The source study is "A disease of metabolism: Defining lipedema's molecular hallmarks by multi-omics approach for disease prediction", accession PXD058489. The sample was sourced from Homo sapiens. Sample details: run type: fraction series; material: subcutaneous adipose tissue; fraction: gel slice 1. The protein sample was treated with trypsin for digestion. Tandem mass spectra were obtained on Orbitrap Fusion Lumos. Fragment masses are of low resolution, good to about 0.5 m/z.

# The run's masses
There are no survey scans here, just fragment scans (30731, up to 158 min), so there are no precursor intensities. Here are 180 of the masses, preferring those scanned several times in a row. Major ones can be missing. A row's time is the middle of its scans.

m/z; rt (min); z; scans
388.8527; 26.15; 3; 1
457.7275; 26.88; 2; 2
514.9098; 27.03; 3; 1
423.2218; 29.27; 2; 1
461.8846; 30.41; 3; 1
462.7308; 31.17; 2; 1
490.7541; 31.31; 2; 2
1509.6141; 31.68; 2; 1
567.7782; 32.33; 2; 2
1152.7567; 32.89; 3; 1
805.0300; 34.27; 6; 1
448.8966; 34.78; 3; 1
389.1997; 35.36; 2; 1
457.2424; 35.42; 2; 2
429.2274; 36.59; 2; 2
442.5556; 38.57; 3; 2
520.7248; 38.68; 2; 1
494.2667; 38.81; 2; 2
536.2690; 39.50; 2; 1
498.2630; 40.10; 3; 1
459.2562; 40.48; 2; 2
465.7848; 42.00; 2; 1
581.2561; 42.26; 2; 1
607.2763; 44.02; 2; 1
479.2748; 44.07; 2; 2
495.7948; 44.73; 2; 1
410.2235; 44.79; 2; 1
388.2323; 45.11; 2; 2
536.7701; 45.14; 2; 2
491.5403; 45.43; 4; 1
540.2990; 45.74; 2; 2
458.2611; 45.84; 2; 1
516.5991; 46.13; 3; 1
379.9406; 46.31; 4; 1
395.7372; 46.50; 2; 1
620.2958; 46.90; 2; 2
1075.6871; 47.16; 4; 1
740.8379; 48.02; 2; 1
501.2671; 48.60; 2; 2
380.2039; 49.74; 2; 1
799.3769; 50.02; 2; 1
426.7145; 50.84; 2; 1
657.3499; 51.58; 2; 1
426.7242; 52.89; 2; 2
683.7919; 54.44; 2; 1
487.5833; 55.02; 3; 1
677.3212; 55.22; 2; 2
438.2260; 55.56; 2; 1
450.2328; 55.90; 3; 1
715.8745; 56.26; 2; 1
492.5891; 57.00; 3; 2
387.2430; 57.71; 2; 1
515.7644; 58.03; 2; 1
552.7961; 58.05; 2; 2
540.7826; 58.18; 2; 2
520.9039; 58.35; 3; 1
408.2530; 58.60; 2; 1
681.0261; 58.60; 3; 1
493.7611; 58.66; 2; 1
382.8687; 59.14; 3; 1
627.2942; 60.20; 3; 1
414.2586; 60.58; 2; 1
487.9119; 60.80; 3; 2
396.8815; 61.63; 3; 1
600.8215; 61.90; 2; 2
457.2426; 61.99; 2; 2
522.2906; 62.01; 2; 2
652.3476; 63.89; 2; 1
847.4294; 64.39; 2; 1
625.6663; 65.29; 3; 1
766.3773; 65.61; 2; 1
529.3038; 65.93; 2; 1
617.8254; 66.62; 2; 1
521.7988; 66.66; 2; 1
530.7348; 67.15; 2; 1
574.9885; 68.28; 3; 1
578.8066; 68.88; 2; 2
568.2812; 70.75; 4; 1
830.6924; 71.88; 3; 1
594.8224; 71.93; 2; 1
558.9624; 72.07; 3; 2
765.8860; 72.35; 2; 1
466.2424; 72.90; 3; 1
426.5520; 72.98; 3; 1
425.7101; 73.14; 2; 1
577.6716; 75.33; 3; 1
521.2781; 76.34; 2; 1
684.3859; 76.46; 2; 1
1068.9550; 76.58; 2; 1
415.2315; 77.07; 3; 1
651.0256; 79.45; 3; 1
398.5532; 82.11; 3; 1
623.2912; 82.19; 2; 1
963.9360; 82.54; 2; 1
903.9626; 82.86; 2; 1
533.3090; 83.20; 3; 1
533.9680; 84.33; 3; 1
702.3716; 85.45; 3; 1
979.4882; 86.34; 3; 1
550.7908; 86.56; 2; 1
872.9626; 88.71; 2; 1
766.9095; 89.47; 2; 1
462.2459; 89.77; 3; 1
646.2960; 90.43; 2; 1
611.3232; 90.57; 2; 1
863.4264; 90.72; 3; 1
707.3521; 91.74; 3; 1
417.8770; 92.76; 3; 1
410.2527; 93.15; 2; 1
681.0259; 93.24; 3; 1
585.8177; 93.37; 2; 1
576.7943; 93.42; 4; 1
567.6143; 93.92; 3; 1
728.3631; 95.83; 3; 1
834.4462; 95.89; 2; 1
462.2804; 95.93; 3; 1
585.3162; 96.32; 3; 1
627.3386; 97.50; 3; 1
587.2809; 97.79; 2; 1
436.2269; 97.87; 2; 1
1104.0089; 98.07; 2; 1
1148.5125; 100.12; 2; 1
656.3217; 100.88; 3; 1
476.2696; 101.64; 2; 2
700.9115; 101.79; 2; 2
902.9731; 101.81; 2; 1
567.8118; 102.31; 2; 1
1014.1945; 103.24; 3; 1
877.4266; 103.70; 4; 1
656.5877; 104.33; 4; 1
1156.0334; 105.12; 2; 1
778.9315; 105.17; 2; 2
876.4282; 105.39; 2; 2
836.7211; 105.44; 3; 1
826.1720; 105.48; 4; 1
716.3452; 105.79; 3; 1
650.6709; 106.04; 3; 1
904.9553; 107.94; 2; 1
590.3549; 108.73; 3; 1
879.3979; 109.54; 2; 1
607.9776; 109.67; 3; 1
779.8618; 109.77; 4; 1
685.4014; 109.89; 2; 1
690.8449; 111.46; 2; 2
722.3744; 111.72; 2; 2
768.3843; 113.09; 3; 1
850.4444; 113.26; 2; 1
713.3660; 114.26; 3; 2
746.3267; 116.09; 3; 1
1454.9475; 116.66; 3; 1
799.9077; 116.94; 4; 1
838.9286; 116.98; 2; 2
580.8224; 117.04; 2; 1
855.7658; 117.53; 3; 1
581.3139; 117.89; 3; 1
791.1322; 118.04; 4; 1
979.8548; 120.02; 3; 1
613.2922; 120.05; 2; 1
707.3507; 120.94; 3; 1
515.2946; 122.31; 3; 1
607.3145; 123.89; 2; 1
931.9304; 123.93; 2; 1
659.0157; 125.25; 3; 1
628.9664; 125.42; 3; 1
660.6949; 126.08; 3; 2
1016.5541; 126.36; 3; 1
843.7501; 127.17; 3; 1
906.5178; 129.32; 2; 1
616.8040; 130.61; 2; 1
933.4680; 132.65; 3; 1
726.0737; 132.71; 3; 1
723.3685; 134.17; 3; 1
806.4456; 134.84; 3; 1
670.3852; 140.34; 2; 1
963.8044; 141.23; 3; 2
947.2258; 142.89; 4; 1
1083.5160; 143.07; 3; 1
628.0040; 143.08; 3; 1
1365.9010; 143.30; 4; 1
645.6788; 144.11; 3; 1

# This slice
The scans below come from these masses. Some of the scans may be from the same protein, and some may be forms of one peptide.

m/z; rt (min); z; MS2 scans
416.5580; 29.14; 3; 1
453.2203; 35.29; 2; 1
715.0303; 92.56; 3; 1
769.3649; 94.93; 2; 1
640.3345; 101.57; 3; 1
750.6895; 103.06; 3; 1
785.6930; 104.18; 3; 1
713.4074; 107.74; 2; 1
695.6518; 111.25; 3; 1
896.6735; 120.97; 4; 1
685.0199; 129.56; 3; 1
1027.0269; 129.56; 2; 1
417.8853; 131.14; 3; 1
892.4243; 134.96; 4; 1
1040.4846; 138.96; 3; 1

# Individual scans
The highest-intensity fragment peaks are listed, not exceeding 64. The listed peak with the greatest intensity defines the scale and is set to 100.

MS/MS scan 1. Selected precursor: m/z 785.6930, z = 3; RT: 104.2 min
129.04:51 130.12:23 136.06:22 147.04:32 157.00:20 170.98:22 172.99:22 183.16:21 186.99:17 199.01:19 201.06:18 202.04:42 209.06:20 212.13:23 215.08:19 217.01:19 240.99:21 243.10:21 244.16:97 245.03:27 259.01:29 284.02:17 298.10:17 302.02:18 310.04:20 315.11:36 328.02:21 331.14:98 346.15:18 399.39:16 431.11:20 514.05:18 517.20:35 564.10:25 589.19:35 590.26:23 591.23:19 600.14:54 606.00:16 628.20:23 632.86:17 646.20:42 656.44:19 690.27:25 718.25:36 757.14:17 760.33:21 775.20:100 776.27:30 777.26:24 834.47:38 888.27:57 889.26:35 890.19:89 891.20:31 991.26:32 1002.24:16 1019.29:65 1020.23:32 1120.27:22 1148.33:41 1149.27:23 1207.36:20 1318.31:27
Sequences that fit:
- DRFGLEGDEESTMLEESVSPK: high
Source protein: Talin-2 (TLN2, Q9Y4G6)
What each peak is:
147.04 y(1)
244.16 y(2)
331.14 y(3)
517.20 y(5)
259.01 y(5)++
646.20 y(6)
888.27 y(8)
1207.36 y(11)
589.19 b(5)
718.25 b(6)
890.19 b(8)
1148.33 b(10)
129.04 y(1)-H2O
628.20 y(6)-H2O
1002.24 b(9)-NH3
991.26 a(9)
757.14 b(7)-H2O or y(7)-H2O
775.20 y(7) or b(7)
1019.29 b(9) or y(9)
1120.27 y(20)++ or y(10)
889.26 y(8) M+1
891.20 b(8) M+1
1149.27 b(10) M+1

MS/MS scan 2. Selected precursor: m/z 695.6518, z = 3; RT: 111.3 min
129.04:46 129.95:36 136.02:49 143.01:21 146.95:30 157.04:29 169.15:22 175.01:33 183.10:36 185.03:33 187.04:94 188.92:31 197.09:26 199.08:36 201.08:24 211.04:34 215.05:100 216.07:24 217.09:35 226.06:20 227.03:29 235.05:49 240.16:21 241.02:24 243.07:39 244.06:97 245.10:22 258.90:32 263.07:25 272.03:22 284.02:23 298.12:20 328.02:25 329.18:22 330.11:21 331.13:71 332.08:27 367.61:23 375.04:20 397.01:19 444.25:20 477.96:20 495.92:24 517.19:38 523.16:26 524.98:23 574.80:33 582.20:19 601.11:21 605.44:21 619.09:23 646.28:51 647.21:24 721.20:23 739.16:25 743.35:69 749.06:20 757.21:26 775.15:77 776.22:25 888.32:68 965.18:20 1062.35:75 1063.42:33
Sequences that fit:
- FGLEGDEESTMLEESVSPK with an M+1 precursor: high
Source protein: Talin-2 (TLN2, Q9Y4G6)
What each peak is:
146.95 y(1)
244.06 y(2)
331.13 y(3)
517.19 y(5)
646.28 y(6)
888.32 y(8)
619.09 b(6)
129.04 y(1)-H2O
226.06 y(2)-H2O
227.03 y(2)-NH3
187.04 b(2)-H2O
601.11 b(6)-H2O
775.15 y(7) or b(14)-H2O++
647.21 y(6) M+1

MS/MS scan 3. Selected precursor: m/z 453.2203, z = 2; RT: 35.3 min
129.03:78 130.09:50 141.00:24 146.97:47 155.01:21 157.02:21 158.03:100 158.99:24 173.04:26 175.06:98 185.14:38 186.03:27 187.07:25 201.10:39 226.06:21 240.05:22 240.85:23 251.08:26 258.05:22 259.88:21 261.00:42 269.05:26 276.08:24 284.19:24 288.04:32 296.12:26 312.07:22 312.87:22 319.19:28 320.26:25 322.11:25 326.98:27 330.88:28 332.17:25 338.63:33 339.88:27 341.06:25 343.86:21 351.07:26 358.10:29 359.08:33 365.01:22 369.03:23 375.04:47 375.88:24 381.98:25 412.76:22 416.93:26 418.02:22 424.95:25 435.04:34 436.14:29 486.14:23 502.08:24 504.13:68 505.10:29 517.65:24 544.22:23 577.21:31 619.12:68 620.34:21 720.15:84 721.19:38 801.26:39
Sequences that fit:
- NATDESLR: high
Source protein: Glycerol-3-phosphate acyltransferase 1, mitochondrial (GPAM, Q9HCL2)
What each peak is:
175.06 y(1)
288.04 y(2)
375.04 y(3)
504.13 y(4)
619.12 y(5)
720.15 y(6)
358.10 y(3)-NH3
486.14 y(4)-H2O
269.05 b(3)-H2O
158.03 a(2)
505.10 y(4) M+1
721.19 y(6) M+1

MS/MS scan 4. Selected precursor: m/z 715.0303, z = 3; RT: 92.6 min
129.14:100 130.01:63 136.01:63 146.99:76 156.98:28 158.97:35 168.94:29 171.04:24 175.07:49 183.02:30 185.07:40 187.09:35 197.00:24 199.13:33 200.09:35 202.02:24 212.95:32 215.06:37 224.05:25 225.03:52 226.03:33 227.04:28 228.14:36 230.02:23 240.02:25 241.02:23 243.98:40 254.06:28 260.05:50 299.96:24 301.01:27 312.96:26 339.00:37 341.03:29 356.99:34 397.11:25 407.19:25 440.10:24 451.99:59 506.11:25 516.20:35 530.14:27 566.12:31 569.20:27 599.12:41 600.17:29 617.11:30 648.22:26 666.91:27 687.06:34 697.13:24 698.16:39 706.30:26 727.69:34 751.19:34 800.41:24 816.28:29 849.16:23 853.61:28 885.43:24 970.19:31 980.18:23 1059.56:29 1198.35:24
Sequences that fit:
- HSNLM[Oxidation]LEELDKAQEDILK with an M+1 precursor: fairly high
Source protein: Band 4.1-like protein 2 (EPB41L2, O43491)
What each peak is:
146.99 y(1)
260.05 y(2)
187.09 y(3)++
617.11 y(5)
816.28 y(7)
1059.56 y(9)
530.14 y(9)++
225.03 b(2)
339.00 b(3)
451.99 b(4)
599.12 b(5)
970.19 b(8)
1198.35 b(10)
885.43 b(15)++
197.00 a(2)

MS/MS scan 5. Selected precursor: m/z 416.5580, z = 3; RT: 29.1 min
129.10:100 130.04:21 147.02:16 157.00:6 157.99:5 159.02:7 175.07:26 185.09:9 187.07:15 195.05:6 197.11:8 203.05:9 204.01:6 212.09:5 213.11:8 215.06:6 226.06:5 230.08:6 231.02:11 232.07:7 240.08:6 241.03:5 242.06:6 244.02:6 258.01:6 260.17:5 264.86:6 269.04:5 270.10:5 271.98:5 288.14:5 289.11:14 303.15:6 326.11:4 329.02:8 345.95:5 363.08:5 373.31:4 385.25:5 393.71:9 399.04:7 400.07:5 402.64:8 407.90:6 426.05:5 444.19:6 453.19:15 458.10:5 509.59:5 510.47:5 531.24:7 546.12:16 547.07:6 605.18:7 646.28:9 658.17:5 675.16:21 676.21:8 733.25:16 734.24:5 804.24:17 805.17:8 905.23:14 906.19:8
Sequences that fit:
- SVSVAAGESATLR: high
Source protein: Signal-regulatory protein beta-1 (SIRPB1, O00241)
What each peak is:
175.07 y(1)
288.14 y(2)
733.25 y(7)
804.24 y(8)
402.64 y(8)++
531.24 y(11)++
187.07 b(2)
444.19 b(5)
157.00 y(1)-H2O
270.10 y(2)-H2O
393.71 y(8)-H2O++
159.02 a(2)
734.24 y(7) M+1
805.17 y(8) M+1

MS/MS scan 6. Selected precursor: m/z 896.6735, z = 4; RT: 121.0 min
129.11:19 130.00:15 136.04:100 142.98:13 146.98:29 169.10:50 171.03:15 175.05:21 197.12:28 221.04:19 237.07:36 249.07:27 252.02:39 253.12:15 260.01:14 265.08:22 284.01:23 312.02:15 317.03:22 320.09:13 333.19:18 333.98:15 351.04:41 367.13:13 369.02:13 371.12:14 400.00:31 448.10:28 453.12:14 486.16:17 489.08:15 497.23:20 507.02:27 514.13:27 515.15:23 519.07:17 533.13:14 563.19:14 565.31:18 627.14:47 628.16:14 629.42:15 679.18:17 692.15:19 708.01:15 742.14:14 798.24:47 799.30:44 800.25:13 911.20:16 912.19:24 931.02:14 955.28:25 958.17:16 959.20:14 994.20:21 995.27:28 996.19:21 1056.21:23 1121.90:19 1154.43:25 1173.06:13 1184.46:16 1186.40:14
Sequences that fit:
- HNVYIN[Deamidated]GITYTPVSSTNEKDM[Oxidation]YSFLEDMGLK: medium
- HNVYINGITYTPVSSTNEKDM[Oxidation]YSFLEDMGLK with an M+1 precursor: very low
- HNVYINGITYTPVSSTN[Deamidated]EKDM[Oxidation]YSFLEDMGLK: very low
Source protein: Alpha-2-macroglobulin (A2M, P01023)
What each peak is for the leading candidate:
146.98 y(1)
260.01 y(2)
317.03 y(3)
448.10 y(4)
563.19 y(5)
692.15 y(6)
1154.43 y(20)++
252.02 b(2)
351.04 b(3)
514.13 b(4)
627.14 b(5)
742.14 b(6)
400.00 b(7)++
1184.46 y(10)-H2O
486.16 a(4)
136.04 immonium Y
628.16 b(5) M+1

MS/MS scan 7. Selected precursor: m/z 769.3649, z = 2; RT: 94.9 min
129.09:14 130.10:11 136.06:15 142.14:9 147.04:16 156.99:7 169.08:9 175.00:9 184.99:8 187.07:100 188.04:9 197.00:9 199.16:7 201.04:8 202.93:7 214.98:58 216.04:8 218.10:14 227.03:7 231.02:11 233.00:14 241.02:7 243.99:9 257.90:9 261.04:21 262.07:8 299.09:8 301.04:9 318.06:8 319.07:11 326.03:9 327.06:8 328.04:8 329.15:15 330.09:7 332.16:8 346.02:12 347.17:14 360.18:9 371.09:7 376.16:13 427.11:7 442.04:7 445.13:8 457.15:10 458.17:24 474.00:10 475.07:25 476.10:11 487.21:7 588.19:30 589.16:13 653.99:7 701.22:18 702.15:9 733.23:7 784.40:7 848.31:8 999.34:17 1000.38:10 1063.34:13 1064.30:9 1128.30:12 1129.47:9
Sequences that fit:
- DVMEGSAM[Oxidation]LIQEAK: high
Source protein: Talin-2 (TLN2, Q9Y4G6)
What each peak is:
147.04 y(1)
218.10 y(2)
347.17 y(3)
588.19 y(5)
701.22 y(6)
848.31 y(7)
214.98 b(2)
346.02 b(3)
201.04 y(2)-NH3
197.00 b(2)-H2O
187.07 a(2)
318.06 a(3)
457.15 y(4)-H2O or b(4)-H2O
475.07 b(4) or y(4)
1063.34 b(10) or y(10)
589.16 y(5) M+1
702.15 y(6) M+1

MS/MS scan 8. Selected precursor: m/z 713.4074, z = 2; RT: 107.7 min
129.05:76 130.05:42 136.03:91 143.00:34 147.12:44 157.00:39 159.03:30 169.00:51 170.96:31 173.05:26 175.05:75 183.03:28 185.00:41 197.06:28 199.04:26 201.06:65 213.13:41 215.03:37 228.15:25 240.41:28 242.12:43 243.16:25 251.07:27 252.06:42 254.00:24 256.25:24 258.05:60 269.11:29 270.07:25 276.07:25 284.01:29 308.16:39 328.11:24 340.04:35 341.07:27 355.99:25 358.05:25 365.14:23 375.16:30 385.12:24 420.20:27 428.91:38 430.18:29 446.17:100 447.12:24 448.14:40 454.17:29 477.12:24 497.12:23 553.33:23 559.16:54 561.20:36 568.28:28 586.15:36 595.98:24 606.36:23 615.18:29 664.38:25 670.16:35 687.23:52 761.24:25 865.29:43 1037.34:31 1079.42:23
Sequences that fit:
- TRMILFKM[Oxidation]LTR: medium
Source protein: Serine/threonine-protein kinase RIO1 (RIOK1, Q9BRS2), if the peptide is right
What each peak is:
175.05 y(1)
276.07 y(2)
664.38 y(5)
258.05 b(2)
615.18 b(5)
1037.34 y(8) or b(8)

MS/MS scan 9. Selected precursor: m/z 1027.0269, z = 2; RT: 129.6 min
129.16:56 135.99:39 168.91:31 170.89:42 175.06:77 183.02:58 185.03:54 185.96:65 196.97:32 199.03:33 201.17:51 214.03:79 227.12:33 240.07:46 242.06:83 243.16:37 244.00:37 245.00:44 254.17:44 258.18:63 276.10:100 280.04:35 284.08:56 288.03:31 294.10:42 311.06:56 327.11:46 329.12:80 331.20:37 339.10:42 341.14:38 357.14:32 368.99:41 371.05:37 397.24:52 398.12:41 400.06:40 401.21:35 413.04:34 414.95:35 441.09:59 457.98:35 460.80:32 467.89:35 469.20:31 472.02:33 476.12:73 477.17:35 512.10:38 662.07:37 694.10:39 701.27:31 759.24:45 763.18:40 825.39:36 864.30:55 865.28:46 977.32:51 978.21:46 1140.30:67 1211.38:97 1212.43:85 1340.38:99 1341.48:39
Sequences that fit:
- ASLGALSLEAYLTTGEAETR: high
Source protein: Acetyl-CoA carboxylase 2 (ACACB, O00763)
What each peak is:
175.06 y(1)
276.10 y(2)
476.12 y(4)
662.07 y(6)
763.18 y(7)
864.30 y(8)
977.32 y(9)
1140.30 y(10)
1211.38 y(11)
1340.38 y(12)
329.12 b(4)
400.06 b(5)
311.06 b(4)-H2O
135.99 immonium Y
1212.43 y(11) M+1
1341.48 y(12) M+1

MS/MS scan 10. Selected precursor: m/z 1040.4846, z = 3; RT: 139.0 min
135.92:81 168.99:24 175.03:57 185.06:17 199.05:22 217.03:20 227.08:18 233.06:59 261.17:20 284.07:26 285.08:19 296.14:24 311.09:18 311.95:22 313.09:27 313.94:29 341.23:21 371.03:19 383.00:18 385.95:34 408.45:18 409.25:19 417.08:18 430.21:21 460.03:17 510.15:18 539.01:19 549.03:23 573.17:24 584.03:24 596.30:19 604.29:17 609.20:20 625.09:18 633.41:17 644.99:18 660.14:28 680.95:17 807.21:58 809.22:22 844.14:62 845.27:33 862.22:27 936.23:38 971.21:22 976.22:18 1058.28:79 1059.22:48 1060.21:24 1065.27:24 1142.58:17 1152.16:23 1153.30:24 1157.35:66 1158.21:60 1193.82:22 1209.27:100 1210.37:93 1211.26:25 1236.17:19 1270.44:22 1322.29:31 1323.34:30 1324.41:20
Sequences that fit:
- YPSSNPESPVVIFYSEIGSEEFSNFHR with an M+1 precursor: fairly high
Source protein: UDP-glucose:glycoprotein glucosyltransferase 1 (UGGT1, Q9NYU2)
What each peak is:
175.03 y(1)
311.95 y(2)
573.17 y(4)
660.14 y(5)
807.21 y(6)
936.23 y(7)
1065.27 y(8)
1209.27 y(10)
1322.29 y(11)
549.03 b(5)
862.22 b(8)
1058.28 b(10)
1157.35 b(11)
1270.44 b(12)
417.08 b(4)-H2O
844.14 b(8)-H2O
233.06 a(2)
135.92 immonium Y
845.27 b(8)-H2O M+1
1059.22 b(10) M+1
1158.21 b(11) M+1
1210.37 y(10) M+1
1323.34 y(11) M+1

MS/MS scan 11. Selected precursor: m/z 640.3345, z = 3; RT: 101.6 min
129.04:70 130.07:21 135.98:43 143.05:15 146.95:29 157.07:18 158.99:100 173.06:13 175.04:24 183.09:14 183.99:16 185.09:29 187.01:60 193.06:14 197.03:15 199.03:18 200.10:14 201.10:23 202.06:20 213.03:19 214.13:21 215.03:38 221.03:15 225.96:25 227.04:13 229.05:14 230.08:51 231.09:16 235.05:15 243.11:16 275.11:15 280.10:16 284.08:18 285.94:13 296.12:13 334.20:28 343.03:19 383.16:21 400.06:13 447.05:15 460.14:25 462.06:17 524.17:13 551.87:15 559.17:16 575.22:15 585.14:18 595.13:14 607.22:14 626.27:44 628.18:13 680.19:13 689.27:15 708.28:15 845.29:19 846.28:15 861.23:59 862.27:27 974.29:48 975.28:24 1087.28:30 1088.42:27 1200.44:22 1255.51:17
Sequences that fit:
- NDLGVGYLLIGDNDNAKK: high
Source protein: Aspartyl/asparaginyl beta-hydroxylase (ASPH, Q12797)
What each peak is:
146.95 y(1)
275.11 y(2)
460.14 y(4)
575.22 y(5)
689.27 y(6)
861.23 y(8)
974.29 y(9)
1087.28 y(10)
1200.44 y(11)
845.29 y(16)++
230.08 b(2)
343.03 b(3)
400.06 b(4)
129.04 y(1)-H2O
135.98 immonium Y
862.27 y(8) M+1
975.28 y(9) M+1

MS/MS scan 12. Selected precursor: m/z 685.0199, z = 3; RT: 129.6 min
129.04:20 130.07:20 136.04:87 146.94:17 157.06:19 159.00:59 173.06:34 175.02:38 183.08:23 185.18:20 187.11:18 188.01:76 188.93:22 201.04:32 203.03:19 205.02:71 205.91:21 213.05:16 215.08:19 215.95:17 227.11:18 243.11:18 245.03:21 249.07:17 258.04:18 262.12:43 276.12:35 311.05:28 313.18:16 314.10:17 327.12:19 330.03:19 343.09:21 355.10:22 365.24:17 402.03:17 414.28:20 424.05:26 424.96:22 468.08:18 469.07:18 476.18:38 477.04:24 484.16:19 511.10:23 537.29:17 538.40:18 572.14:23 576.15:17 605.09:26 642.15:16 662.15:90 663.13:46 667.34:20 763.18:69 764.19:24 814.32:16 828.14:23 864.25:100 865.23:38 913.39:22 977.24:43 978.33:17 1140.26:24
Same neutral mass as scan 9, in a different charge state and at about the same time. The peaks in common include scan 9's y(1), y(2), y(4), y(6), y(7), y(8), y(9) and y(10).
Sequences that fit:
- ASLGALSLEAYLTTGEAETR: high
Source protein: Acetyl-CoA carboxylase 2 (ACACB, O00763)
What each peak is:
175.02 y(1)
276.12 y(2)
203.03 y(3)++
476.18 y(4)
605.09 y(5)
662.15 y(6)
763.18 y(7)
864.25 y(8)
977.24 y(9)
1140.26 y(10)
159.00 b(2)
913.39 b(10)
258.04 y(2)-H2O
311.05 b(4)-H2O
814.32 a(9)
136.04 immonium Y
663.13 y(6) M+1
764.19 y(7) M+1
865.23 y(8) M+1
978.33 y(9) M+1

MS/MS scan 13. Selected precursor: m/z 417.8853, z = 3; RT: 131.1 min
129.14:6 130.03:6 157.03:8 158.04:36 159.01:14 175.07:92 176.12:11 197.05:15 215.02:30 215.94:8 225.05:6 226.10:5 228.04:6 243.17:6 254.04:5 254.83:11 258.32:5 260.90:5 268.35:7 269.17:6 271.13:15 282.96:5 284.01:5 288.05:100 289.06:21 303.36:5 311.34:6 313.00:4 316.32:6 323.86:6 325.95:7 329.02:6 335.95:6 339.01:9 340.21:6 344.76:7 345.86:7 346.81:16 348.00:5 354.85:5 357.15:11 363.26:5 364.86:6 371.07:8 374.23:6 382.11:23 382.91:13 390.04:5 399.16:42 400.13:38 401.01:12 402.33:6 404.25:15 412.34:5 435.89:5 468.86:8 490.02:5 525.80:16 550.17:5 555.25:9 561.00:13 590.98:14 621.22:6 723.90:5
Sequences that fit:
- AGVVTM[Oxidation]PEYLR: high
Source protein: Sodium/glucose cotransporter 1 (SLC5A1, P13866)
What each peak is:
175.07 y(1)
339.01 y(5)++
590.98 y(10)++
129.14 b(2)
228.04 b(3)
215.02 b(5)++
158.04 y(1)-NH3
271.13 y(2)-NH3
288.05 y(2) or b(6)++

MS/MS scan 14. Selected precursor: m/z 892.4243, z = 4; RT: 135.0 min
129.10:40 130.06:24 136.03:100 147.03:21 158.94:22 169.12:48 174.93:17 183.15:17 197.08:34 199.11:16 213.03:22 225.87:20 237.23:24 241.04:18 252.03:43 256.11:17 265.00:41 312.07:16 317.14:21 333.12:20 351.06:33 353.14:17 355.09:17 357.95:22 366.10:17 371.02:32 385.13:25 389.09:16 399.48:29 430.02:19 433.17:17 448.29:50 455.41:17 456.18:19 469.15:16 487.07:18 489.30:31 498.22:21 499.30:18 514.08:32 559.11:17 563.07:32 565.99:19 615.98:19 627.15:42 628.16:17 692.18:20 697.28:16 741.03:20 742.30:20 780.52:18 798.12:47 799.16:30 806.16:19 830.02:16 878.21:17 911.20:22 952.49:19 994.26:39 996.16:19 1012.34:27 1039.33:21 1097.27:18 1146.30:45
Sequences that fit:
- HNVYINGITYTPVSSTNEKDMYSFLEDMGLK: high
Source protein: Alpha-2-macroglobulin (A2M, P01023)
What each peak is:
147.03 y(1)
317.14 y(3)
158.94 y(3)++
448.29 y(4)
563.07 y(5)
692.18 y(6)
1039.33 y(9)
1146.30 y(20)++
252.03 b(2)
351.06 b(3)
514.08 b(4)
627.15 b(5)
741.03 b(6)
371.02 b(6)++
399.48 b(7)++
911.20 b(8)
456.18 b(8)++
1012.34 b(9)
780.52 b(14)++
430.02 y(4)-H2O
994.26 b(9)-H2O
798.12 b(7) or y(21)+++
952.49 y(8) or y(16)-NH3++
136.03 immonium Y
628.16 b(5) M+1

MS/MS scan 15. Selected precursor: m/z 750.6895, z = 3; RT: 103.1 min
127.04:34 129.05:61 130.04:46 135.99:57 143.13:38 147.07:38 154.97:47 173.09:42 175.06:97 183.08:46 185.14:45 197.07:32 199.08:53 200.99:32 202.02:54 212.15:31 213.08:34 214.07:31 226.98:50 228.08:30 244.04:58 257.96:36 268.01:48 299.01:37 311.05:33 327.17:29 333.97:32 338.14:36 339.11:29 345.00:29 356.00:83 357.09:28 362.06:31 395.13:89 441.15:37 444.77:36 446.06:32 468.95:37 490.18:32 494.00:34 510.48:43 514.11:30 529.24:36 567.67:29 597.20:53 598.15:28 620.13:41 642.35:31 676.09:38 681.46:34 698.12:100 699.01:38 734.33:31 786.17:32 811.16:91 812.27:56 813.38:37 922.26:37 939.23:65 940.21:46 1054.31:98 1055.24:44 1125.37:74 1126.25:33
Sequences that fit:
- SNTSPEELGPLANQLTSDYGR with an M+1 precursor: fairly high
Source protein: Talin-1 (TLN1, Q9Y490)
What each peak is:
175.06 y(1)
395.13 y(3)
597.20 y(5)
698.12 y(6)
811.16 y(7)
939.23 y(8)
202.02 b(2)
1125.37 b(11)
135.99 immonium Y
699.01 y(6) M+1
812.27 y(7) M+1
940.21 y(8) M+1
1126.25 b(11) M+1

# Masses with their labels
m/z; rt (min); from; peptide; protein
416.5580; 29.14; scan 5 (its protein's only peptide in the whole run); SVSVAAGESATLR; SIRPB1 (rests on one peptide)
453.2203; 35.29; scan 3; NATDESLR; GPAM
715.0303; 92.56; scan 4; HSNLM[Oxidation]LEELDKAQEDILK with an M+1 precursor; EPB41L2
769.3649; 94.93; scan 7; DVMEGSAM[Oxidation]LIQEAK; TLN2
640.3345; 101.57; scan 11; NDLGVGYLLIGDNDNAKK; ASPH
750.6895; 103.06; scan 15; SNTSPEELGPLANQLTSDYGR with an M+1 precursor; TLN1
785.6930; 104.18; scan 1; DRFGLEGDEESTMLEESVSPK; TLN2
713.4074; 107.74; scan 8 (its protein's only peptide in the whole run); TRMILFKM[Oxidation]LTR (uncertain); RIOK1, if the peptide is right (rests on one peptide)
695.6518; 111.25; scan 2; FGLEGDEESTMLEESVSPK with an M+1 precursor; TLN2
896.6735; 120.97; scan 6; HNVYIN[Deamidated]GITYTPVSSTNEKDM[Oxidation]YSFLEDMGLK (modification uncertain); A2M
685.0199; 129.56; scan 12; ASLGALSLEAYLTTGEAETR; ACACB
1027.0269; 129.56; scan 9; ASLGALSLEAYLTTGEAETR; ACACB
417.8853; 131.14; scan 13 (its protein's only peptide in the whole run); AGVVTM[Oxidation]PEYLR; SLC5A1 (rests on one peptide)
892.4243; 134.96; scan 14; HNVYINGITYTPVSSTNEKDMYSFLEDMGLK; A2M
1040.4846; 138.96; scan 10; YPSSNPESPVVIFYSEIGSEEFSNFHR with an M+1 precursor; UGGT1

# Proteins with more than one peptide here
- Scans 1, 2 and 7: 3 peptides of Talin-2 (TLN2, Q9Y4G6). These scans cover residues 410-430 and 1159-1172 of its 2542 residues.